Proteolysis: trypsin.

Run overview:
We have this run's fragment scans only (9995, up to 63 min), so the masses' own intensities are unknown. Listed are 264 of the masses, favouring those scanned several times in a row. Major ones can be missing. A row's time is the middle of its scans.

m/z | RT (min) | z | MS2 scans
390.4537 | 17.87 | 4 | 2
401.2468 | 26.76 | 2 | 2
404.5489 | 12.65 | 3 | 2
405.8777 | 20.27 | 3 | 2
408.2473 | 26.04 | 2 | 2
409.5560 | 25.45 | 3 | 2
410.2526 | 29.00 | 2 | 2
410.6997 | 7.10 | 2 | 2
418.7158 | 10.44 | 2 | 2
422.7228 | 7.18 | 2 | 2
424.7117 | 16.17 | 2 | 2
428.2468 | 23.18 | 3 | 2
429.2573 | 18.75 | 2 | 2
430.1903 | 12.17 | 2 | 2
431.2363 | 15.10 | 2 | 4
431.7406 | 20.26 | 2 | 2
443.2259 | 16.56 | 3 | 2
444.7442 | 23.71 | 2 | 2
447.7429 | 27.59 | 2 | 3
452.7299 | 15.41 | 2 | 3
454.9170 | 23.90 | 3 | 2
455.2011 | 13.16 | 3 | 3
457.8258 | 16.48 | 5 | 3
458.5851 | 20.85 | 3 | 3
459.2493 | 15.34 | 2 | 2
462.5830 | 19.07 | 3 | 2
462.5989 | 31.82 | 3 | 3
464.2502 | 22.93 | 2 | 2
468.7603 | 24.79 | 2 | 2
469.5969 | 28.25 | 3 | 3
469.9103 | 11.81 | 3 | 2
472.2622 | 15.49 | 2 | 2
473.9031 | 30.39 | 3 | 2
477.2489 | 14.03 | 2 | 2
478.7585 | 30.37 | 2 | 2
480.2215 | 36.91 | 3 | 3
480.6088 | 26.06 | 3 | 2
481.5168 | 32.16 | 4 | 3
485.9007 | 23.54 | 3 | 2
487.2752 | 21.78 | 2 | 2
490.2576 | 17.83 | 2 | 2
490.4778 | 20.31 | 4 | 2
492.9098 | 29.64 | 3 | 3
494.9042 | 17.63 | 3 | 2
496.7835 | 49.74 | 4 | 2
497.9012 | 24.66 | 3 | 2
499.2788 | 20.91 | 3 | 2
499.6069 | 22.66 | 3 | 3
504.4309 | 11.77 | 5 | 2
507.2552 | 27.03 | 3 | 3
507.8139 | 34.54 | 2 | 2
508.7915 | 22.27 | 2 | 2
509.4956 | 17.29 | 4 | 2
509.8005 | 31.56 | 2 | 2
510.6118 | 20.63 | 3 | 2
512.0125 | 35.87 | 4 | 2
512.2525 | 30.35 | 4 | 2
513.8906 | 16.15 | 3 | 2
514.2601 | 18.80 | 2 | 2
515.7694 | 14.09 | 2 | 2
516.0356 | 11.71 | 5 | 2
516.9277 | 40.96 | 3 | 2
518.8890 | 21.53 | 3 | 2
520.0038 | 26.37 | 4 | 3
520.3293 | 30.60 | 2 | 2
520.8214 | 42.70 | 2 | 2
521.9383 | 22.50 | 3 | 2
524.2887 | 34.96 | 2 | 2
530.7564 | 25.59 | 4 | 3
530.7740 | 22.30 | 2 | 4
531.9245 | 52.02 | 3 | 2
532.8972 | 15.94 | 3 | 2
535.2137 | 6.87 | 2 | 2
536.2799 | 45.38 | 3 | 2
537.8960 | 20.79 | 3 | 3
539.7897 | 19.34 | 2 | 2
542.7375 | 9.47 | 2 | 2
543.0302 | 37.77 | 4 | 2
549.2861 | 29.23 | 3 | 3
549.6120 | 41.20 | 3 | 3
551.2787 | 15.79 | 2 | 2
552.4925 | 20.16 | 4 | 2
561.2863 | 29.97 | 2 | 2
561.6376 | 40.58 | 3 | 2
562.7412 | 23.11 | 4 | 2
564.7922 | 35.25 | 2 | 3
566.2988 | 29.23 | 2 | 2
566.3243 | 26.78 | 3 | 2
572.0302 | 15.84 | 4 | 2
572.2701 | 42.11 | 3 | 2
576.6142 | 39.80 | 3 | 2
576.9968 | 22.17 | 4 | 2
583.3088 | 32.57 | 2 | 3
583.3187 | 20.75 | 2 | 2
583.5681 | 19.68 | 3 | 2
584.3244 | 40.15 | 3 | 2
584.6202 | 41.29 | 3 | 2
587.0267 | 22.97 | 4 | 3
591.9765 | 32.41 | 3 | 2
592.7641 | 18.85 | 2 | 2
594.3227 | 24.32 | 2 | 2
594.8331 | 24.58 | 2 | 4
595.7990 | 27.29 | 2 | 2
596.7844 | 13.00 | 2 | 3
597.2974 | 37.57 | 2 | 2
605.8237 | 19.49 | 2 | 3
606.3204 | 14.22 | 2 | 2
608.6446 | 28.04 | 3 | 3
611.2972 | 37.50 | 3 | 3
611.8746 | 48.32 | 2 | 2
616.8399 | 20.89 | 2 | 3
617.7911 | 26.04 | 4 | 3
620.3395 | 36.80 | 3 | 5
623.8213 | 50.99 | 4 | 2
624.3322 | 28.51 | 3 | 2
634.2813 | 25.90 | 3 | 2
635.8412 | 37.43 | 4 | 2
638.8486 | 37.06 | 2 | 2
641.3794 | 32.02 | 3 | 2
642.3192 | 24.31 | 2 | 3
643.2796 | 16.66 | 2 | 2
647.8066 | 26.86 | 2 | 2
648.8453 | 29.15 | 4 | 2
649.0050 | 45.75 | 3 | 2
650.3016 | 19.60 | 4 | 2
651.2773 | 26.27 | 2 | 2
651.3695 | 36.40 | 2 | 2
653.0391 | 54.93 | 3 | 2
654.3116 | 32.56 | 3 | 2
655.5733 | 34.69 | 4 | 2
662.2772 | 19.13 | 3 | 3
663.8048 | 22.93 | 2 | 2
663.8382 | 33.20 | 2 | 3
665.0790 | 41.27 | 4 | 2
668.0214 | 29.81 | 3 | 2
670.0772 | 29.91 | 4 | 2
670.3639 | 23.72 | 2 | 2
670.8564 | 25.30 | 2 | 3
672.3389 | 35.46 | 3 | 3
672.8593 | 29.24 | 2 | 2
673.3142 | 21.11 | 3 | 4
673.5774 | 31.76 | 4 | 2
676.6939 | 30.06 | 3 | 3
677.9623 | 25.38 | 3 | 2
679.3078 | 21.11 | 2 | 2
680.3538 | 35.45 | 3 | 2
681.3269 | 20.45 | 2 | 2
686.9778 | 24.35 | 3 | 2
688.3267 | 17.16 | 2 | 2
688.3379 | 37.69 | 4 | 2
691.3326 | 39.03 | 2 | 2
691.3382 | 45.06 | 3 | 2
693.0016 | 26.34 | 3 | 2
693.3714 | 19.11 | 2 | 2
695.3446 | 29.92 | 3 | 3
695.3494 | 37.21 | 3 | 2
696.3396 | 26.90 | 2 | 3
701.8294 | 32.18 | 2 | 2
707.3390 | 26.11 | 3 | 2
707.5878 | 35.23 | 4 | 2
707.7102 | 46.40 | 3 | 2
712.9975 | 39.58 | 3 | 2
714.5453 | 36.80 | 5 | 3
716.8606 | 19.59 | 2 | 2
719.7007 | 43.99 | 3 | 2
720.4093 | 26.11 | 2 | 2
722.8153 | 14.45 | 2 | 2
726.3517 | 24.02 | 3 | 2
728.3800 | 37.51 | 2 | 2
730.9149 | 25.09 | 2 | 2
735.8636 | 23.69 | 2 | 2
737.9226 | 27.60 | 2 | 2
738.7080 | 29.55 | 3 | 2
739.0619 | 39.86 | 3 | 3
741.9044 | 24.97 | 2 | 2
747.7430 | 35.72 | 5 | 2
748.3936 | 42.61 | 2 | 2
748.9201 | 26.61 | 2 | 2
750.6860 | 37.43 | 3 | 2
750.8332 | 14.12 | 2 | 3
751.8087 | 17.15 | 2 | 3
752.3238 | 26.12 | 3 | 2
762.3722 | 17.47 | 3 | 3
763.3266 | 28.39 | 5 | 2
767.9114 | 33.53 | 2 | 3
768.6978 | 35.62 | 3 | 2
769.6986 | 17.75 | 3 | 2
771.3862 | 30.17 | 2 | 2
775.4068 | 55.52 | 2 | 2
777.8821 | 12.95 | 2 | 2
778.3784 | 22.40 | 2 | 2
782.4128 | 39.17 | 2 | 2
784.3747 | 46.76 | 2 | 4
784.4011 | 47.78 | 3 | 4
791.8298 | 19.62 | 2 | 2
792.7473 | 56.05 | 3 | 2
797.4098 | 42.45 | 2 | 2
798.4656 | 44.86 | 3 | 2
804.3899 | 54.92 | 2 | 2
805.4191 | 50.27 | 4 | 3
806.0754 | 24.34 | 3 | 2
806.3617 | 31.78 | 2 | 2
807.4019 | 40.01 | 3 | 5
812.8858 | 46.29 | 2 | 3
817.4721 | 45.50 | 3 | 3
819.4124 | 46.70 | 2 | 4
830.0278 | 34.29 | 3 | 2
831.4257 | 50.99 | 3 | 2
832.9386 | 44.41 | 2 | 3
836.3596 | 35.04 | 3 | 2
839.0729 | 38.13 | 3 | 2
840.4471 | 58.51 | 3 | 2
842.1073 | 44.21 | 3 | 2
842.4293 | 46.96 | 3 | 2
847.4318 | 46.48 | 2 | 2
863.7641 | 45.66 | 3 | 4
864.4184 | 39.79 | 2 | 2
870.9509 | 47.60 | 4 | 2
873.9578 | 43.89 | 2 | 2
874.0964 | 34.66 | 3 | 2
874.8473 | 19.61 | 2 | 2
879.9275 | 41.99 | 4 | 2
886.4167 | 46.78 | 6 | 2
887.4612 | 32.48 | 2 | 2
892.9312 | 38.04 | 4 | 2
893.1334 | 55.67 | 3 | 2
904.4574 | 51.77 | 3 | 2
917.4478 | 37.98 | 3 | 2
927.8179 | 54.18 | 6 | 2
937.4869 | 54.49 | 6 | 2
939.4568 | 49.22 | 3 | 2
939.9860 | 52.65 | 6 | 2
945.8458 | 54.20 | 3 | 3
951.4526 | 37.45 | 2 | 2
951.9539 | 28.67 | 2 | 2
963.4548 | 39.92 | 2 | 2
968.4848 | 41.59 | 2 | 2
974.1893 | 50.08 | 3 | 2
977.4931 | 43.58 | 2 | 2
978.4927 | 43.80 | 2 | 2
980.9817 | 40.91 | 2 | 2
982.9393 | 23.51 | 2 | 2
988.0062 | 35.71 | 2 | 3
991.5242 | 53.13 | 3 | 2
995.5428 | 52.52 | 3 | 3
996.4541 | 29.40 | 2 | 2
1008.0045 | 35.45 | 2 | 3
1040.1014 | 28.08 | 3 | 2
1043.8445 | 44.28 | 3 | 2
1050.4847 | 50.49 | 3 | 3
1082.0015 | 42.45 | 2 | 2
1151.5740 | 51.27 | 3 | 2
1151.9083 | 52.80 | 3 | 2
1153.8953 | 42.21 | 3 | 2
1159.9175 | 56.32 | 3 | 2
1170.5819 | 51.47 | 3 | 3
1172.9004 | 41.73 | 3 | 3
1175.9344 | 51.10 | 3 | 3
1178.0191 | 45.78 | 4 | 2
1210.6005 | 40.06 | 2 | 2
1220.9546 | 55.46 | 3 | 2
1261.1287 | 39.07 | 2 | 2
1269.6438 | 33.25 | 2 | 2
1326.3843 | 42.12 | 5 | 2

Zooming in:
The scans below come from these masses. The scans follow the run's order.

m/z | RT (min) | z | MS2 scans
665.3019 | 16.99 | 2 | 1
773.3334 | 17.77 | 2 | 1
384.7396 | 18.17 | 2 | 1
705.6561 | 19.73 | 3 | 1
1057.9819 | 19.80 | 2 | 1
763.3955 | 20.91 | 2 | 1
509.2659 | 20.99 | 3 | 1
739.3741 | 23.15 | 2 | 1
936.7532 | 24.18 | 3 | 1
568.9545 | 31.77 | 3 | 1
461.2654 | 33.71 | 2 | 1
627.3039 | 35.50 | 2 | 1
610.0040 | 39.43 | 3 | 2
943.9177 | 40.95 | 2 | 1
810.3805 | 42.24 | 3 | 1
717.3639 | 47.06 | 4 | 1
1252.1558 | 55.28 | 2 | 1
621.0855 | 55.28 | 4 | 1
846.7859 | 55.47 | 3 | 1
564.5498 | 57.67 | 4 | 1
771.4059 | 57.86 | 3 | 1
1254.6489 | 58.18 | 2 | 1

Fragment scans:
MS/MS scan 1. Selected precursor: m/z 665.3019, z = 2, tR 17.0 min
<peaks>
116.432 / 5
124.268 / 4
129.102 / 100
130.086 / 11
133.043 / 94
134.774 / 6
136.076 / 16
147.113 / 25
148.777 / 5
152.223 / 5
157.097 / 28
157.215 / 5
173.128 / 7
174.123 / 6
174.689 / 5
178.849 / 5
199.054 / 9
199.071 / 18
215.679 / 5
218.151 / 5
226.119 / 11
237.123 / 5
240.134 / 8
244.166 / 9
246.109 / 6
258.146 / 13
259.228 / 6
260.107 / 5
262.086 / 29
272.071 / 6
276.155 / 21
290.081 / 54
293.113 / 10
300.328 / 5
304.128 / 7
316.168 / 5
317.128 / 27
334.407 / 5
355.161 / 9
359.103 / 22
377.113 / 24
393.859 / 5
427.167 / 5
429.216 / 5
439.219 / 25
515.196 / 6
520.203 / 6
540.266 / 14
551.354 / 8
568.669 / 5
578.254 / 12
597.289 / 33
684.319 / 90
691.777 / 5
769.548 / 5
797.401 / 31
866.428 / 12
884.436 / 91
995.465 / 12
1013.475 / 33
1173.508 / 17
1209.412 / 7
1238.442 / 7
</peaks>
Labelled peaks:
- 147.113: y1 +K
- 276.155: y2 +E
- 439.219: y3 +Y
- 540.266: y4 +T
- 597.289: y5 +G
- 684.319: y6 +S
- 797.401: y7 +I
- 884.436: y8 +S
- 1013.475: y9 +E
- 1173.508: y10 +C(cam)
- 157.097: b2 +GV
- 317.128: b3 +C(cam)
- 130.086: y1-NH3
- 258.146: y2-H2O
- 866.428: y8-H2O
- 995.465: y9-H2O
- 578.254: y10-H2O++
- 515.196: b5-H2O
- 129.102: a2
- 246.109: SGT internal
- 260.107: VC(cam) internal
- 262.086: C(cam)E-CO internal
- 272.071: C(cam)E-H2O internal
- 290.081: C(cam)E internal
- 293.113: YE internal
- 359.103: C(cam)ES-H2O internal
- 377.113: C(cam)ES internal
- 133.043: Imm-C(cam)
- 136.076: Imm-Y
Proposed sequence: GVC(cam)ESISGTYEK, secure, 99%

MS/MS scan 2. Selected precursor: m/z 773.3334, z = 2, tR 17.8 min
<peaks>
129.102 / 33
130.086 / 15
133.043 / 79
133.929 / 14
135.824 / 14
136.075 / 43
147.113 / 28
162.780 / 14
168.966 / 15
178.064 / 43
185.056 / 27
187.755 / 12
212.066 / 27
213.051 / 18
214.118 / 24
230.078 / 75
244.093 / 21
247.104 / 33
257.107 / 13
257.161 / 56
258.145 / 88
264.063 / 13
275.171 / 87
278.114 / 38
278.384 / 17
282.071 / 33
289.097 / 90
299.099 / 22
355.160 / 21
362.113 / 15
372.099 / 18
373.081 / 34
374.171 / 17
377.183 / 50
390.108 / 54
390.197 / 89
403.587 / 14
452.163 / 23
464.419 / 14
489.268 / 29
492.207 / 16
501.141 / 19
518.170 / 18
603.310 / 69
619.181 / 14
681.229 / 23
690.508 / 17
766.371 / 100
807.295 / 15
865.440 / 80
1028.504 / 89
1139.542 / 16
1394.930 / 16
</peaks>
Labelled peaks:
- 147.113: y1 +K
- 275.171: y2 +Q
- 390.197: y3 +D
- 489.268: y4 +V
- 603.310: y5 +N
- 766.371: y6 +Y
- 865.440: y7 +V
- 1028.504: y8 +Y
- 230.078: b2 +DN
- 390.108: b3 +C(cam)
- 518.170: b4 +Q
- 681.229: b5 +Y
- 129.102: y1-H2O
- 130.086: y1-NH3
- 257.161: y2-H2O
- 258.145: y2-NH3
- 1139.542: y9-NH3
- 212.066: b2-H2O
- 213.051: b2-NH3
- 372.099: b3-H2O
- 373.081: b3-NH3
- 501.141: b4-NH3
- 362.113: a3
- 214.118: NV internal
- 244.093: DQ internal
- 278.114: YN internal
- 289.097: C(cam)Q internal
- 377.183: VYN internal
- 452.163: C(cam)QY internal
- 492.207: YNVD internal
- 133.043: Imm-C(cam)
- 136.075: Imm-Y
Proposed sequence: DNC(cam)QYVYNVDQK, secure, 99%

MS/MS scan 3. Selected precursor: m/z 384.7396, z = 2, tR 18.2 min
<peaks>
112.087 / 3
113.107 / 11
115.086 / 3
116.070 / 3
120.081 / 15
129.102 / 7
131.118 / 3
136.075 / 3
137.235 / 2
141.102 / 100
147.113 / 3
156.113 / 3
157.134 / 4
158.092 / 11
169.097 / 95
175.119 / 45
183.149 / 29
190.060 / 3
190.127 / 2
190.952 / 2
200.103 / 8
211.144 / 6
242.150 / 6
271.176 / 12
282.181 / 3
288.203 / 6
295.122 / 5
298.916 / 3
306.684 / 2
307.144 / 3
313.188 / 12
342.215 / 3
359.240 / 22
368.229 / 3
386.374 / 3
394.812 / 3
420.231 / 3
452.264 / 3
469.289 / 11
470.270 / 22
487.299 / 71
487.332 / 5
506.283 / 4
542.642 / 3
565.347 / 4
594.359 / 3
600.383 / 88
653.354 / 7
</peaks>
Labelled peaks:
- 175.119: y1 +R
- 288.203: y2 +L
- 359.240: y3 +A
- 487.299: y4 +Q
- 600.383: y5 +I
- 169.097: b2 +(+26)-AA
- 282.181: b3 +I
- 594.359: b6 +QAL
- 158.092: y1-NH3
- 271.176: y2-NH3
- 342.215: y3-NH3
- 469.289: y4-H2O
- 470.270: y4-NH3
- 141.102: a2
- 200.103: QA internal
- 242.150: IQ internal
- 313.188: AIQ internal
- 112.087: Imm-R-NH3
Proposed sequence: (+26)-AAIQALR, probable, 90%

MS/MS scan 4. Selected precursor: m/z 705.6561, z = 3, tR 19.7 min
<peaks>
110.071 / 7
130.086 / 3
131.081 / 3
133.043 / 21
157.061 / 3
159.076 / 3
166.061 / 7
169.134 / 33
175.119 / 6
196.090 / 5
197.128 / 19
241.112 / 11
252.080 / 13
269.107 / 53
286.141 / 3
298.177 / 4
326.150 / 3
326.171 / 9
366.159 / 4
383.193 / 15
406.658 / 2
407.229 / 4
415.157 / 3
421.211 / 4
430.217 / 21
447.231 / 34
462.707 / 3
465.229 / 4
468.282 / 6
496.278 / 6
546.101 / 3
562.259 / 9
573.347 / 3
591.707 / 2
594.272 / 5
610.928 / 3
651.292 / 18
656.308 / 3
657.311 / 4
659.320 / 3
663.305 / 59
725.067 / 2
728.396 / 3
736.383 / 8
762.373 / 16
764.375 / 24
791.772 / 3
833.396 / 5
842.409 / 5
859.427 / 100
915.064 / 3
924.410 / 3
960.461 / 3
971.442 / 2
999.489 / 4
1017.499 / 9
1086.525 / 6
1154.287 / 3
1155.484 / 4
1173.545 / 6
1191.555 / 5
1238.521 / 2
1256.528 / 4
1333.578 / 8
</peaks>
Labelled peaks:
- 175.119: y1 +R
- 447.231: y4 +SQG
- 562.259: y5 +D
- 663.305: y6 +T
- 762.373: y7 +V
- 859.427: y8 +P
- 430.217: y8++
- 1017.499: y10 +GT
- 1191.555: y12 +SS
- 269.107: b2 +MH
- 366.159: b3 +P
- 465.229: b4 +V
- 594.272: b5 +E
- 651.292: b6 +G
- 326.150: b6++
- 764.375: b7 +I
- 924.410: b8 +C(cam)
- 462.707: b8++
- 1155.484: b11 +SSG
- 1256.528: b12 +T
- 421.211: y8-H2O++
- 999.489: y10-H2O
- 1086.525: y11-H2O
- 1173.545: y12-H2O
- 1333.578: y13-H2O
- 1238.521: b12-H2O
- 241.112: a2
- 736.383: a7
- 131.081: GT-CO internal
- 159.076: GT internal
- 169.134: PV-CO internal
- 197.128: PV internal
- 286.141: VEG internal
- 298.177: TPV internal
- 326.171: PVE internal
- 383.193: PVEG internal
- 496.278: PVEGI internal
- 656.308: PVEGIC(cam) internal
- 110.071: Imm-H
- 133.043: Imm-C(cam)
Proposed sequence: MHPVEGIC(cam)SSGTPVTDSQGR, secure, 99%

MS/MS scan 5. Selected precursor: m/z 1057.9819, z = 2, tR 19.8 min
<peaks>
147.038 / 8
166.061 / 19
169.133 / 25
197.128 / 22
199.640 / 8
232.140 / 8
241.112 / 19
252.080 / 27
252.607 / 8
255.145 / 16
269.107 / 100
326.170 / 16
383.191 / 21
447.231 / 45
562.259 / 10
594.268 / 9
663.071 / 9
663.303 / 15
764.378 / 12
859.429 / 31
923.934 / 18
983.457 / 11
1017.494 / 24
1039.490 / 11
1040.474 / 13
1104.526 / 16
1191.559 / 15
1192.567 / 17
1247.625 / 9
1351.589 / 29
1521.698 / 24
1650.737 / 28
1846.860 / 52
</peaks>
Same neutral mass as scan 4, in a different charge state and at about the same time. Shared peaks include that scan's b5, b7, y4, y5, y6, y8, y10 and y12.
Labelled peaks:
- 232.140: y2 +GR
- 447.231: y4 +SQ
- 562.259: y5 +D
- 663.303: y6 +T
- 859.429: y8 +PV
- 1017.494: y10 +GT
- 1104.526: y11 +S
- 1191.559: y12 +S
- 1351.589: y13 +C(cam)
- 1521.698: y15 +GI
- 1650.737: y16 +E
- 1846.860: y18 +PV
- 923.934: y18++
- 269.107: b2 +MH
- 594.268: b5 +PVE
- 764.378: b7 +GI
- 983.457: y19-H2O++
- 241.112: a2
- 169.133: PV-CO internal
- 197.128: PV internal
- 326.170: PVE internal
- 383.191: PVEG internal
- 1192.567: y12 M+1
Proposed sequence: MHPVEGIC(cam)SSGTPVTDSQGR, secure, 99%

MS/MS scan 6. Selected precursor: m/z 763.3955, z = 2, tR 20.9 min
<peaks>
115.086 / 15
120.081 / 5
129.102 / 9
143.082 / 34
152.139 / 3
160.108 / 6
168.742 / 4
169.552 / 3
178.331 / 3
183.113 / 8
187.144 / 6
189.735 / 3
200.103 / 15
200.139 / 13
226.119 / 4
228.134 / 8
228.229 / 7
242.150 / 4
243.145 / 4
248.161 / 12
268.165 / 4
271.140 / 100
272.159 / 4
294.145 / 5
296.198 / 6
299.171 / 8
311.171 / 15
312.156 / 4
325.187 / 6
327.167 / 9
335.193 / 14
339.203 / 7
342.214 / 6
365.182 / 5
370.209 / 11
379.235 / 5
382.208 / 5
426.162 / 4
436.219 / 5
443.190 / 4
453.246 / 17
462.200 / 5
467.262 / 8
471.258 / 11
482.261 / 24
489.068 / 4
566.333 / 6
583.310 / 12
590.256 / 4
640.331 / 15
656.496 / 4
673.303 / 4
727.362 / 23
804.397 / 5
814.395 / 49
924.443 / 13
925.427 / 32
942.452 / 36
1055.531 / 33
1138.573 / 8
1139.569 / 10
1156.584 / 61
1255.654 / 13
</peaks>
Labelled peaks:
- 248.161: y2 +TK
- 335.193: y3 +S
- 482.261: y4 +F
- 583.310: y5 +T
- 640.331: y6 +G
- 727.362: y7 +S
- 814.395: y8 +S
- 942.452: y9 +Q
- 1055.531: y10 +I
- 1156.584: y11 +T
- 1255.654: y12 +V
- 143.082: b2 +AA
- 271.140: b3 +Q
- 370.209: b4 +V
- 471.258: b5 +T
- 129.102: y1-H2O
- 924.443: y9-H2O
- 925.427: y9-NH3
- 1138.573: y11-H2O
- 1139.569: y11-NH3
- 453.246: b5-H2O
- 566.333: b6-H2O
- 115.086: a2
- 243.145: a3
- 342.214: a4
- 200.103: AQ internal
- 200.139: QV-CO internal
- 228.134: QV internal
- 242.150: IQ internal
- 299.171: AQV internal
- 120.081: Imm-F
Proposed sequence: AAQVTIQSSGTFSTK, secure, 99%

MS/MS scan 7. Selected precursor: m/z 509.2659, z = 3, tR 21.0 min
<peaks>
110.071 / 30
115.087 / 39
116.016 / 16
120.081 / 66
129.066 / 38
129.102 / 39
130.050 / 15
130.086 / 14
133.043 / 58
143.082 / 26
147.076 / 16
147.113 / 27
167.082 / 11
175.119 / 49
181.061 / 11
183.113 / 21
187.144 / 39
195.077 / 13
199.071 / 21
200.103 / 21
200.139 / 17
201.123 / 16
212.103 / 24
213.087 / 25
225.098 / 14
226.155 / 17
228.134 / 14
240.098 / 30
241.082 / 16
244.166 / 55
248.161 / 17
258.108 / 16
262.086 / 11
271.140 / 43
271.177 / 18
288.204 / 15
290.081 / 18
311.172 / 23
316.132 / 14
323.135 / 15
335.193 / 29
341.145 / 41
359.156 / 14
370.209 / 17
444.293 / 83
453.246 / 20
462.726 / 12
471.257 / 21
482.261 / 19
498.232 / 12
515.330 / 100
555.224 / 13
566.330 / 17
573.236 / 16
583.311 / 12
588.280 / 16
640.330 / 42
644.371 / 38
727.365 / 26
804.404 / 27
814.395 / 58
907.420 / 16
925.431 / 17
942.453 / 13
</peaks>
Same neutral mass as scan 6, in a different charge state and at about the same time. Shared peaks include scan 6's y2, y3, y4, y5, y6, y7, y8 and y9.
Labelled peaks:
- 147.113: y1 +K
- 248.161: y2 +T
- 335.193: y3 +S
- 482.261: y4 +F
- 583.311: y5 +T
- 640.330: y6 +G
- 727.365: y7 +S
- 814.395: y8 +S
- 942.453: y9 +Q
- 143.082: b2 +AA
- 271.140: b3 +Q
- 370.209: b4 +V
- 471.257: b5 +T
- 129.102: y1-H2O
- 130.086: y1-NH3
- 925.431: y9-NH3
- 462.726: y9-H2O++
- 453.246: b5-H2O
- 566.330: b6-H2O
- 115.087: a2
- 120.081: Imm-F
Proposed sequence: AAQVTIQSSGTFSTK, secure, 99%

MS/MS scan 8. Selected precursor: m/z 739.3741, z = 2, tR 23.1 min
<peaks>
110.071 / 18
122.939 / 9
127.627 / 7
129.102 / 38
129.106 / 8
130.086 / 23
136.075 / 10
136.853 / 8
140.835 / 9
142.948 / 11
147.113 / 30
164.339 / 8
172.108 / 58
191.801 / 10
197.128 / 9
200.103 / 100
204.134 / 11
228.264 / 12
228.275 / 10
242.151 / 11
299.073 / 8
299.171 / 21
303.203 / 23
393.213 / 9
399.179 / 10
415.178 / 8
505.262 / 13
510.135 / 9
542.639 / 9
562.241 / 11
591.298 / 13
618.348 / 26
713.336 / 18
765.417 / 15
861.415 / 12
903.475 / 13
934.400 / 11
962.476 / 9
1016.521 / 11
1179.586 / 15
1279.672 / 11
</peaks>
Labelled peaks:
- 147.113: y1 +K
- 303.203: y3 +GV
- 505.262: y5 +SD
- 618.348: y6 +I
- 765.417: y7 +F
- 1016.521: y9 +NH
- 1179.586: y10 +Y
- 200.103: b2 +(cam)-AA
- 299.171: b3 +V
- 713.336: b6 +YNH
- 129.102: y1-H2O
- 130.086: y1-NH3
- 172.108: a2
- 399.179: NHF internal
- 562.241: YNHF internal
- 110.071: Imm-H
- 136.075: Imm-Y
Proposed sequence: (cam)-AAVYNHFISDGVK, favoured, 70% or other, outside chance, 30%

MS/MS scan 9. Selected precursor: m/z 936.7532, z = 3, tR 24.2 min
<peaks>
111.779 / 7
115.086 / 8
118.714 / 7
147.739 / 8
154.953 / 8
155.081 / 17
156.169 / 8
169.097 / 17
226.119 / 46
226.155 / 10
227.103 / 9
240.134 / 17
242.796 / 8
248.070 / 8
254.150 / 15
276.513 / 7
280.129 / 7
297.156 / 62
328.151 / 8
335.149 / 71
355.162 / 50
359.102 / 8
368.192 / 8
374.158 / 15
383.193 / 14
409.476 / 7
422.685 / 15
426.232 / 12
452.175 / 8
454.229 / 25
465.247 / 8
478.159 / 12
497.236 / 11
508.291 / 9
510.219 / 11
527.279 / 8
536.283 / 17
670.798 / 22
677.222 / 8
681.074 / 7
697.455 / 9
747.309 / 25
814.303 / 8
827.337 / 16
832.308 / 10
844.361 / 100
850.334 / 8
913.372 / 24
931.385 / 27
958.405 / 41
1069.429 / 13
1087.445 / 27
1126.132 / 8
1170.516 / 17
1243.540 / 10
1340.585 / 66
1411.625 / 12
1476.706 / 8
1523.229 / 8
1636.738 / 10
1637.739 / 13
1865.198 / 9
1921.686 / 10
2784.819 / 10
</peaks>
Labelled peaks: -
Proposed sequence: unknown

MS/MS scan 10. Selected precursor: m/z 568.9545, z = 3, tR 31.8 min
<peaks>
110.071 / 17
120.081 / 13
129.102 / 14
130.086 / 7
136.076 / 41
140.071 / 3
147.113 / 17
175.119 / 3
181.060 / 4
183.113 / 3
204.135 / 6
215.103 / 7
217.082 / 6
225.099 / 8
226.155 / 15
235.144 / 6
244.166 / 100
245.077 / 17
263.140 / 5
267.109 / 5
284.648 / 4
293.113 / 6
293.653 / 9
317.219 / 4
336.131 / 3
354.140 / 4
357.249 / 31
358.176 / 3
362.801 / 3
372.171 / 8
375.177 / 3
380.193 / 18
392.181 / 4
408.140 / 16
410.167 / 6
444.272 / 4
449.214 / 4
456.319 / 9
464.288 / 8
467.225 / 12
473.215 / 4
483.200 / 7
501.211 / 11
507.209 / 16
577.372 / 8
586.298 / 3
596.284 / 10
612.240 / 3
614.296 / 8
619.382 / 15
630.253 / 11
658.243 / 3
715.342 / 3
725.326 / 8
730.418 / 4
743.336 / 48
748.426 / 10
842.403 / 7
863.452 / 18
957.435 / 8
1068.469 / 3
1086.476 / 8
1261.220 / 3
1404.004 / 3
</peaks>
Labelled peaks:
- 147.113: y1 +K
- 244.166: y2 +P
- 357.249: y3 +L
- 456.319: y4 +V
- 619.382: y5 +Y
- 748.426: y6 +E
- 863.452: y7 +D
- 380.193: b3 +IEH
- 467.225: b4 +S
- 614.296: b5 +F
- 743.336: b6 +E
- 372.171: b6++
- 842.403: b7 +V
- 957.435: b8 +D
- 1086.476: b9 +E
- 129.102: y1-H2O
- 130.086: y1-NH3
- 226.155: y2-H2O
- 730.418: y6-H2O
- 449.214: b4-H2O
- 596.284: b5-H2O
- 725.326: b6-H2O
- 1068.469: b9-H2O
- 586.298: a5
- 715.342: a6
- 215.103: VD internal
- 217.082: DE-CO internal
- 225.099: HS internal
- 235.144: YV-CO internal
- 245.077: DE internal
- 263.140: YV internal
- 267.109: EH internal
- 293.113: EY internal
- 336.131: EHS-H2O internal
- 354.140: EHS internal
- 392.181: EYV internal
- 408.140: DEY internal
- 501.211: EHSF internal
- 507.209: VDEY internal
- 110.071: Imm-H
- 120.081: Imm-F
- 136.076: Imm-Y
Proposed sequence: IEHSFEVDEYVLPK, secure, 99%

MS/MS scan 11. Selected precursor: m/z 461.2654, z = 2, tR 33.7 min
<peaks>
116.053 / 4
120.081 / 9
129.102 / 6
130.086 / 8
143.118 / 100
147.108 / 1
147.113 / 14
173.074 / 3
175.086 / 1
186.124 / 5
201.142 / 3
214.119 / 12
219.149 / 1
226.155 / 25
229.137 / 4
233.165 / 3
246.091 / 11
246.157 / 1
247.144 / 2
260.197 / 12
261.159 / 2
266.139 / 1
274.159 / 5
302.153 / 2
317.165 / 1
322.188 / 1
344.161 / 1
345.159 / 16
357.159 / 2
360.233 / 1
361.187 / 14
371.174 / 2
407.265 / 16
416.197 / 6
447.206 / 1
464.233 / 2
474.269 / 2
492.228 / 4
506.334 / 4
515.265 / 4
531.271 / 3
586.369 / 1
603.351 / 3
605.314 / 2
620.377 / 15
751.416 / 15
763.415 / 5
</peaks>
Labelled peaks:
- 147.113: y1 +K
- 260.197: y2 +L
- 407.265: y3 +F
- 506.334: y4 +V
- 620.377: y5 +N
- 751.416: y6 +M
- 302.153: b2 +(cam)-LM
- 416.197: b3 +N
- 515.265: b4 +V
- 129.102: y1-H2O
- 130.086: y1-NH3
- 603.351: y5-NH3
- 143.118: a1
- 274.159: a2
- 186.124: NV-CO internal
- 214.119: NV internal
- 219.149: VF-CO internal
- 233.165: FL-CO internal
- 246.091: MN internal
- 247.144: VF internal
- 261.159: FL internal
- 345.159: MNV internal
- 361.187: NVF internal
- 474.269: NVFL internal
- 492.228: MNVF internal
- 120.081: Imm-F
Proposed sequence: (cam)-LMNVFLK, probable, 85% or other, outside chance, 15%

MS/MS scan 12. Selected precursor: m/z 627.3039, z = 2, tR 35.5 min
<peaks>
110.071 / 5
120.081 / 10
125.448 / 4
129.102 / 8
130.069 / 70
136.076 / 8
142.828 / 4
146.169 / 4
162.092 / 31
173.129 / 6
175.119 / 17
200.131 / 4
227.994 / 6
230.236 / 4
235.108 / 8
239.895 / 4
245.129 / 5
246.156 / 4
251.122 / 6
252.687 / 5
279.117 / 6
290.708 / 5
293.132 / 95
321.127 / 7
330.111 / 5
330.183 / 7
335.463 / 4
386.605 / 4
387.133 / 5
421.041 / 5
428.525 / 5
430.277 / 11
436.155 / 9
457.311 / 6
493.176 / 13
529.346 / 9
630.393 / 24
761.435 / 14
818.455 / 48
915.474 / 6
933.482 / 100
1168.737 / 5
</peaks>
Labelled peaks:
- 175.119: y1 +R
- 430.277: y4 +GVV
- 529.346: y5 +V
- 630.393: y6 +T
- 761.435: y7 +M
- 818.455: y8 +G
- 933.482: y9 +D
- 321.127: b2 +(+26)-YM
- 436.155: b3 +D
- 493.176: b4 +G
- 915.474: y9-H2O
- 162.092: a1
- 293.132: a2
- 136.076: Imm-Y
Proposed sequence: (+26)-YMDGMTVGVVR, probable, 85% or other, outside chance, 15%

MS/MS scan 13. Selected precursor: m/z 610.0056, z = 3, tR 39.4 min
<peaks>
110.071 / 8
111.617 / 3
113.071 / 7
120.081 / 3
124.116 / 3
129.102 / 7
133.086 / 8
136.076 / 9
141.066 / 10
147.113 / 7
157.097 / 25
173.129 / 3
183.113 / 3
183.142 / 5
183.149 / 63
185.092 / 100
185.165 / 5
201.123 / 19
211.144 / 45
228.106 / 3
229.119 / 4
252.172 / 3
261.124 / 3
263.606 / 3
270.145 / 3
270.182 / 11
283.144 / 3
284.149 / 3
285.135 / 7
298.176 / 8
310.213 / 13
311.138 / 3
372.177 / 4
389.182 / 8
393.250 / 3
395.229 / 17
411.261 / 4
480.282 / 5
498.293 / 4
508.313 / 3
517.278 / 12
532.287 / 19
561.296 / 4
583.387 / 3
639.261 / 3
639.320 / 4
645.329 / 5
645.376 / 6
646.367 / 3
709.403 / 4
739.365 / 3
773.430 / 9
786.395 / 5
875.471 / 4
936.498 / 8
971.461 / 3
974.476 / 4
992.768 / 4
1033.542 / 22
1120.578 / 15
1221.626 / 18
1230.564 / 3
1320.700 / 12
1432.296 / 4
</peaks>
Labelled peaks:
- 147.113: y1 +K
- 532.287: y4 +HFT
- 645.376: y5 +I
- 773.430: y6 +Q
- 936.498: y7 +Y
- 1033.542: y8 +P
- 517.278: y8++
- 1120.578: y9 +S
- 1221.626: y10 +T
- 1320.700: y11 +V
- 185.092: b2 +(+26)-TG
- 298.176: b3 +I
- 395.229: b4 +P
- 508.313: b5 +I
- 129.102: y1-H2O
- 157.097: a2
- 270.182: a3
- 173.129: VT-CO internal
- 183.113: VT-H2O internal
- 183.149: IP-CO internal
- 201.123: VT internal
- 211.144: IP internal
- 261.124: PY internal
- 285.135: HF internal
- 310.213: PIV internal
- 389.182: PYQ internal
- 411.261: PIVT internal
- 498.293: PIVTS internal
- 786.395: PYQIHF internal
- 110.071: Imm-H
- 120.081: Imm-F
- 136.076: Imm-Y
Proposed sequence: (+26)-TGIPIVTSPYQIHFTK, favoured, 80% or other, outside chance, 20%

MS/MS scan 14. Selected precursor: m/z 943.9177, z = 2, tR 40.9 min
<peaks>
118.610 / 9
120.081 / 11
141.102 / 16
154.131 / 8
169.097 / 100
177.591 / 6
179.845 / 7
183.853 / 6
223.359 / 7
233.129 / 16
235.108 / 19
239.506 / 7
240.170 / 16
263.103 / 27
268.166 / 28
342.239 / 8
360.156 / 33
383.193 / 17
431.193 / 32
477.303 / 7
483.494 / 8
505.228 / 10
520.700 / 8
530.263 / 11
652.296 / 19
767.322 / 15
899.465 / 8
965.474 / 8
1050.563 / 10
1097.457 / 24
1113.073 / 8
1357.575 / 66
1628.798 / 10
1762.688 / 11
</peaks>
Labelled peaks:
- 505.228: y4
- 652.296: y5 +F
- 767.322: y6 +D
- 1097.457: y9 +SGW
- 1357.575: y11 +PY
- 263.103: b2 +DF
- 360.156: b3 +P
- 431.193: b4 +A
- 530.263: b5 +V
- 235.108: a2
- 141.102: PA-CO internal
- 169.097: PA internal
- 268.166: PAV internal
- 120.081: Imm-F
Proposed sequence: DFPAVPYSGWDFNDEK, secure, 99%

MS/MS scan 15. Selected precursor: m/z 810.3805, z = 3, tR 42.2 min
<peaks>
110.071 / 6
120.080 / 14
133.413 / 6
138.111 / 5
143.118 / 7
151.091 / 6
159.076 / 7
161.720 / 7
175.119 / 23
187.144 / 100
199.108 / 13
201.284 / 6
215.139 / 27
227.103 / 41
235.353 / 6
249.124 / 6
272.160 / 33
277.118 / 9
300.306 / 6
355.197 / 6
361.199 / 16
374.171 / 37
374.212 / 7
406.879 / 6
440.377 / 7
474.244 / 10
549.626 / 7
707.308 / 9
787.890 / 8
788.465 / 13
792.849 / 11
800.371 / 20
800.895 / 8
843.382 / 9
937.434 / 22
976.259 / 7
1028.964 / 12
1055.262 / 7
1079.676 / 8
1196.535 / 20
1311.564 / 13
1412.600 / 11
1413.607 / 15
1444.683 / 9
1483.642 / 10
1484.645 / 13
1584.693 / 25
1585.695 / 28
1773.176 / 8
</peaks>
Labelled peaks:
- 175.119: y1 +R
- 361.199: y2 +W
- 800.371: y5 +YFE
- 937.434: y6 +H
- 1196.535: y8 +C(cam)V
- 1311.564: y9 +D
- 1412.600: y10 +T
- 1483.642: y11 +A
- 1584.693: y12 +T
- 792.849: y12++
- 1028.964: y16++
- 215.139: b2 +TL
- 272.160: b3 +G
- 355.197: b4-H2O
- 187.144: a2
- 159.076: GT internal
- 199.108: TP internal
- 227.103: PE internal
- 249.124: EF-CO internal
- 277.118: EF internal
- 374.171: PEF internal
- 110.071: Imm-H
- 120.080: Imm-F
- 1413.607: y10 M+1
- 1484.645: y11 M+1
- 1585.695: y12 M+1
Proposed sequence: TLGTPEFVTATDC(cam)VHYFEWR, secure, 99%

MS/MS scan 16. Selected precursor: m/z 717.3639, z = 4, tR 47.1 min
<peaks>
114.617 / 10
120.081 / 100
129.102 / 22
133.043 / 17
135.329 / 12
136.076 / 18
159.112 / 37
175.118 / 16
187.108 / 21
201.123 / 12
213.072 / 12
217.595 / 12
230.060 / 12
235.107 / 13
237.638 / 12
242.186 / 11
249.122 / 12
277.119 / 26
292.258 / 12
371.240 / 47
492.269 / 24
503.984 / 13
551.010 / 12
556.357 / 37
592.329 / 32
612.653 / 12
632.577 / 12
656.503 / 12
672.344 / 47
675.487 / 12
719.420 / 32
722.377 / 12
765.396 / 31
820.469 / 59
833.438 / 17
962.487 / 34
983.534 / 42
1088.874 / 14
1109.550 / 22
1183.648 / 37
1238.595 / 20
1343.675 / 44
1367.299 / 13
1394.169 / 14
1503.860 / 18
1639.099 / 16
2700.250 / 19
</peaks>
Labelled peaks:
- 175.118: y1 +R
- 371.240: y3 +PV
- 556.357: y5 +GK
- 719.420: y6 +Y
- 820.469: y7 +T
- 983.534: y8 +Y
- 492.269: y8++
- 1183.648: y10 +SL
- 592.329: y10++
- 1343.675: y11 +C(cam)
- 672.344: y11++
- 765.396: y13++ +SV
- 242.186: b2 +KI
- 833.438: b7
- 962.487: b8 +E
- 1109.550: b9 +F
- 1238.595: b10 +E
- 159.112: VS-CO internal
- 187.108: VS internal
- 201.123: IS internal
- 235.107: SF internal
- 249.122: EF-CO internal
- 277.119: EF internal
- 120.081: Imm-F
- 133.043: Imm-C(cam)
- 136.076: Imm-Y
Proposed sequence: KISFLEDEFEVSVC(cam)SLYTYGKPVR, secure, 99%

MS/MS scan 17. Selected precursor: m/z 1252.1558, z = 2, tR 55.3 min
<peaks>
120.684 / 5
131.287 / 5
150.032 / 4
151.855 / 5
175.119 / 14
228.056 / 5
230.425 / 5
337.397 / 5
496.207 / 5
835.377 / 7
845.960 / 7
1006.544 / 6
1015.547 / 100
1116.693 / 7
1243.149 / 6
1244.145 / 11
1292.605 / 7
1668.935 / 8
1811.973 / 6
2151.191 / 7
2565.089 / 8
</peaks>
Labelled peaks:
- 175.119: y1 +R
- 1668.935: y18
- 496.207: b5
- 835.377: b8 +PLE
- 1292.605: b13
- 1243.149: parent-H2O++
Proposed sequence: VTASDPLEALGSEGALSPGGLASLLR, carrying a sodium ion in place of a proton (+21.982 Da) at an undetermined site, uncertain, 40% or other, uncertain, 60%

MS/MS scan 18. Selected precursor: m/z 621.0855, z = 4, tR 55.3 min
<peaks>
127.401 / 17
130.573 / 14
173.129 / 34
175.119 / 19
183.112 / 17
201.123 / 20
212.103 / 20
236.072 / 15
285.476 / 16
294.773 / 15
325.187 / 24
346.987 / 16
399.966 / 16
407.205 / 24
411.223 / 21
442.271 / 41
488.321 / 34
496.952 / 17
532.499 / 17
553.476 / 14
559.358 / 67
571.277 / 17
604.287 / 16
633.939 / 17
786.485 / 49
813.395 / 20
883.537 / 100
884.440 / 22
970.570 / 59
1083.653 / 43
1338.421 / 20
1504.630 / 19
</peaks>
Labelled peaks:
- 175.119: y1 +R
- 488.321: y4 +SLL
- 559.358: y5 +A
- 786.485: y8 +GGL
- 883.537: y9 +P
- 442.271: y9++
- 970.570: y10 +S
- 1083.653: y11 +L
- 201.123: b2 +VT
- 571.277: b6
- 813.395: b8 +LE
- 884.440: b9 +A
- 183.112: b2-H2O
- 173.129: a2
- 212.103: PGG internal
- 325.187: PGGL internal
- 411.223: PLEA internal
Proposed sequence: VTASDPLEALGSEGALSPGGLASLLR, probable, 90%

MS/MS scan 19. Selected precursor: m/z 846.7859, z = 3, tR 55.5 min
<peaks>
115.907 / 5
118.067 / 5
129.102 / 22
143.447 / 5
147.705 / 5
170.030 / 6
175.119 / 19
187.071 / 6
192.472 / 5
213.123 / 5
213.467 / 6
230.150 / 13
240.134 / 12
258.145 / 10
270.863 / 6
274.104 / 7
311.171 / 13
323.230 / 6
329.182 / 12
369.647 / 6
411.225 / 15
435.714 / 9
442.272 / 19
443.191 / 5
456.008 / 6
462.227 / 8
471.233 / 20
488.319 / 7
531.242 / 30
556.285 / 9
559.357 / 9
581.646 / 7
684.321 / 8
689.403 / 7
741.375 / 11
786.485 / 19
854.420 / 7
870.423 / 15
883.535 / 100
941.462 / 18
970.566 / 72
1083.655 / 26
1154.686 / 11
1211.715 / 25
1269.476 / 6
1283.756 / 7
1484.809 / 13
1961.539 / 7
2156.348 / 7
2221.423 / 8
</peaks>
Compared with scan 18, this peptide measures about 57.02 Da heavier. Shared peaks include that scan's y1, y4, y5, y8, y9, y9++, y10 and y11. Shifted by that mass: that scan's b2 to 258.145, b8 to 870.423, b9 to 941.462.
Labelled peaks:
- 175.119: y1 +R
- 488.319: y4 +SLL
- 559.357: y5 +A
- 786.485: y8 +GGL
- 883.535: y9 +P
- 442.272: y9++
- 970.566: y10 +S
- 1083.655: y11 +L
- 1154.686: y12 +A
- 1211.715: y13 +G
- 1484.809: y16 +GSE
- 258.145: b2 +(cam)-VT
- 329.182: b3 +A
- 531.242: b5 +SD
- 741.375: b7 +PL
- 870.423: b8 +E
- 941.462: b9 +A
- 240.134: b2-H2O
- 311.171: b3-H2O
- 129.102: a1
- 230.150: a2
- 187.071: EG internal
- 274.104: ASD internal
- 411.225: PLEA internal
Proposed sequence: (cam)-VTASDPLEALGSEGALSPGGLASLLR, favoured, 70% or other, outside chance, 30%

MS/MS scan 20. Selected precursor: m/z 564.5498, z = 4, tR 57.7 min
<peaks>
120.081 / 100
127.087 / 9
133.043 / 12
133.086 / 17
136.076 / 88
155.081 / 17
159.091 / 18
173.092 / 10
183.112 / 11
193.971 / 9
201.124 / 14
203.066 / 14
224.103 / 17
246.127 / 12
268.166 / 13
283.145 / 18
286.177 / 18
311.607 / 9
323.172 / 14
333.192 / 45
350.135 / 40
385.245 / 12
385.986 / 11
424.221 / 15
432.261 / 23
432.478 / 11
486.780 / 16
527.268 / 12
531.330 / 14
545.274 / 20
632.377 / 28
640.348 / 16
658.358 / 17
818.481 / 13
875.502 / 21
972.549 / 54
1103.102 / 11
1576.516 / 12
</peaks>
Labelled peaks:
- 333.192: y2 +WK
- 432.261: y3 +V
- 531.330: y4 +V
- 632.377: y5 +T
- 818.481: y7 +SV
- 875.502: y8 +G
- 972.549: y9 +P
- 486.780: y9++
- 173.092: b2 +AT
- 286.177: b3 +L
- 385.245: b4 +V
- 545.274: b5 +C(cam)
- 658.358: b6 +L
- 155.081: b2-H2O
- 268.166: b3-H2O
- 527.268: b5-H2O
- 640.348: b6-H2O
- 183.112: IS-H2O internal
- 201.124: IS internal
- 203.066: SD internal
- 350.135: SDF internal
- 120.081: Imm-F
- 133.043: Imm-C(cam)
- 136.076: Imm-Y
- 159.091: Imm-W
Proposed sequence: ATLVC(cam)LISDFYPGSVTVVWK, secure, 99%

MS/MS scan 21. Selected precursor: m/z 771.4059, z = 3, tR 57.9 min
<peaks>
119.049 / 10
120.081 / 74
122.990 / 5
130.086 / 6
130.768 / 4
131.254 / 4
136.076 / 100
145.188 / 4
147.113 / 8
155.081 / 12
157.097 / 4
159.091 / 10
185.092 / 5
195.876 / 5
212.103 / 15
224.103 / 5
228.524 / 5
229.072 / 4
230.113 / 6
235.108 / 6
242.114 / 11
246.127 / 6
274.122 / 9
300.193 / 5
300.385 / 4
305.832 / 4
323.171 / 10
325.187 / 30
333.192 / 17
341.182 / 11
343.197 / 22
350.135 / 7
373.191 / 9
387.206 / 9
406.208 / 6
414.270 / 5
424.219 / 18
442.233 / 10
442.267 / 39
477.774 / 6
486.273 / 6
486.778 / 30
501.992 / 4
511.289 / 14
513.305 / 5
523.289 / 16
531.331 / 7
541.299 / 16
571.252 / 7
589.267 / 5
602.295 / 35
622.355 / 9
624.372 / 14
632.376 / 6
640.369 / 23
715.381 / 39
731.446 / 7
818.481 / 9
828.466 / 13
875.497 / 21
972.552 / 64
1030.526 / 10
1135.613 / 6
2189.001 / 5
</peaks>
Against scan 20, the neutral mass is about 57.03 Da heavier. Shared peaks include that scan's y2, y4, y5, y7, y8, y9 and y9++. Shifted by that mass: scan 20's b2 to 230.113, b3 to 343.197, b4 to 442.267, b5 to 602.295, b6 to 715.381.
Labelled peaks:
- 147.113: y1 +K
- 333.192: y2 +W
- 531.331: y4 +VV
- 632.376: y5 +T
- 731.446: y6 +V
- 818.481: y7 +S
- 875.497: y8 +G
- 972.552: y9 +P
- 486.778: y9++
- 1135.613: y10 +Y
- 230.113: b2 +(cam)-AT
- 343.197: b3 +L
- 442.267: b4 +V
- 602.295: b5 +C(cam)
- 715.381: b6 +L
- 828.466: b7 +I
- 1030.526: b9 +SD
- 130.086: y1-NH3
- 477.774: y9-H2O++
- 212.103: b2-H2O
- 325.187: b3-H2O
- 414.270: a4
- 155.081: PG internal
- 224.103: PGS-H2O internal
- 242.114: PGS internal
- 246.127: C(cam)L-CO internal
- 274.122: C(cam)L internal
- 300.193: VTV internal
- 341.182: PGSV internal
- 350.135: SDF internal
- 373.191: LVC(cam) internal
- 387.206: C(cam)LI internal
- 442.233: PGSVT internal
- 486.273: LVC(cam)L internal
- 541.299: PGSVTV internal
- 120.081: Imm-F
- 136.076: Imm-Y
- 159.091: Imm-W
Proposed sequence: (cam)-ATLVC(cam)LISDFYPGSVTVVWK, favoured, 75% or other, outside chance, 25%

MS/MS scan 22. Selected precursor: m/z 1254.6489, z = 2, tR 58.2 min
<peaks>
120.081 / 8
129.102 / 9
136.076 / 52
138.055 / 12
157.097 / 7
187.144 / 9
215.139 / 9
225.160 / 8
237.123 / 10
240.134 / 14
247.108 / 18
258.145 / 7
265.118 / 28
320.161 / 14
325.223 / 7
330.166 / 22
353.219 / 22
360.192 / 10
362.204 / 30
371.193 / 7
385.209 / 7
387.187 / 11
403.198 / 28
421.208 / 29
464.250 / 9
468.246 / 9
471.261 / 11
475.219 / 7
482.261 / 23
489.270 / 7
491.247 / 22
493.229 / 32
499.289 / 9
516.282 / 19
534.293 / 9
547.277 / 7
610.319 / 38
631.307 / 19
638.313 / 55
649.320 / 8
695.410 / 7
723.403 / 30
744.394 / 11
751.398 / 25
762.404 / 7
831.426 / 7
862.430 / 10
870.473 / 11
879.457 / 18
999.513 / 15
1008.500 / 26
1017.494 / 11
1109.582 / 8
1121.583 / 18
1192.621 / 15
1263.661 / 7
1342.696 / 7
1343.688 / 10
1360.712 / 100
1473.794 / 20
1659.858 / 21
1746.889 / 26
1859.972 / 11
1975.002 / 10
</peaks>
Labelled peaks:
- 362.204: y3 +SQK
- 491.247: y4 +E
- 638.313: y5 +F
- 751.398: y6 +I
- 879.457: y7 +Q
- 1008.500: y8 +E
- 1121.583: y9 +L
- 1192.621: y10 +A
- 1263.661: y11 +A
- 1360.712: y12 +P
- 1473.794: y13 +L
- 1659.858: y15 +GE
- 1746.889: y16 +S
- 1859.972: y17 +L
- 1975.002: y18 +D
- 157.097: b2 +GV
- 320.161: b3 +Y
- 421.208: b4 +T
- 534.293: b5 +L
- 649.320: b6 +D
- 762.404: b7 +L
- 258.145: y2-NH3
- 862.430: y7-NH3
- 1342.696: y12-H2O
- 1343.688: y12-NH3
- 403.198: b4-H2O
- 516.282: b5-H2O
- 631.307: b6-H2O
- 744.394: b7-H2O
- 831.426: b8-H2O
- 1017.494: b10-H2O
- 129.102: a2
- 187.144: TL-CO internal
- 215.139: TL internal
- 237.123: YT-CO internal
- 240.134: PAA internal
- 247.108: YT-H2O internal
- 265.118: YT internal
- 330.166: TLD internal
- 353.219: LPAA internal
- 371.193: LEQ internal
- 385.209: AALE internal
- 387.187: LSGE internal
- 482.261: PAALE internal
- 493.229: YTLD internal
- 610.319: PAALEQ internal
- 120.081: Imm-F
- 136.076: Imm-Y
Proposed sequence: GVYTLDLSGELPAALEQIFESQK, secure, 99%

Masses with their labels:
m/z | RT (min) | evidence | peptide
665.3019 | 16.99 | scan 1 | GVC(cam)ESISGTYEK
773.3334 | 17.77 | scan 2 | DNC(cam)QYVYNVDQK
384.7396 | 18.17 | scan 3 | (+26)-AAIQALR
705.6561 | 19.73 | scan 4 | MHPVEGIC(cam)SSGTPVTDSQGR
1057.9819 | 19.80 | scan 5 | MHPVEGIC(cam)SSGTPVTDSQGR
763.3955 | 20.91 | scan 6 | AAQVTIQSSGTFSTK
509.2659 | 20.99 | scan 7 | AAQVTIQSSGTFSTK
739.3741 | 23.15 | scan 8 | (cam)-AAVYNHFISDGVK (uncertain)
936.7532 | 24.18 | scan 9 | unassigned
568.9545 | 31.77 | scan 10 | IEHSFEVDEYVLPK
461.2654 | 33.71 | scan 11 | (cam)-LMNVFLK
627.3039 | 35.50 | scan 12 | (+26)-YMDGMTVGVVR
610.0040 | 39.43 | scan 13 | (+26)-TGIPIVTSPYQIHFTK (uncertain)
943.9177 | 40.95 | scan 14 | DFPAVPYSGWDFNDEK
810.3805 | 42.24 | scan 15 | TLGTPEFVTATDC(cam)VHYFEWR
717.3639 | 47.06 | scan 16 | KISFLEDEFEVSVC(cam)SLYTYGKPVR
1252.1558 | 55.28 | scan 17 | VTASDPLEALGSEGALSPGGLASLLR plus a sodium ion in place of a proton (+21.982 Da), site not determined (only a guess)
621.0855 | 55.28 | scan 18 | VTASDPLEALGSEGALSPGGLASLLR
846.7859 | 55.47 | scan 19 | (cam)-VTASDPLEALGSEGALSPGGLASLLR (uncertain)
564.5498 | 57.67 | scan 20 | ATLVC(cam)LISDFYPGSVTVVWK
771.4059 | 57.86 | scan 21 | (cam)-ATLVC(cam)LISDFYPGSVTVVWK (uncertain)
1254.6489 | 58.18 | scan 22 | GVYTLDLSGELPAALEQIFESQK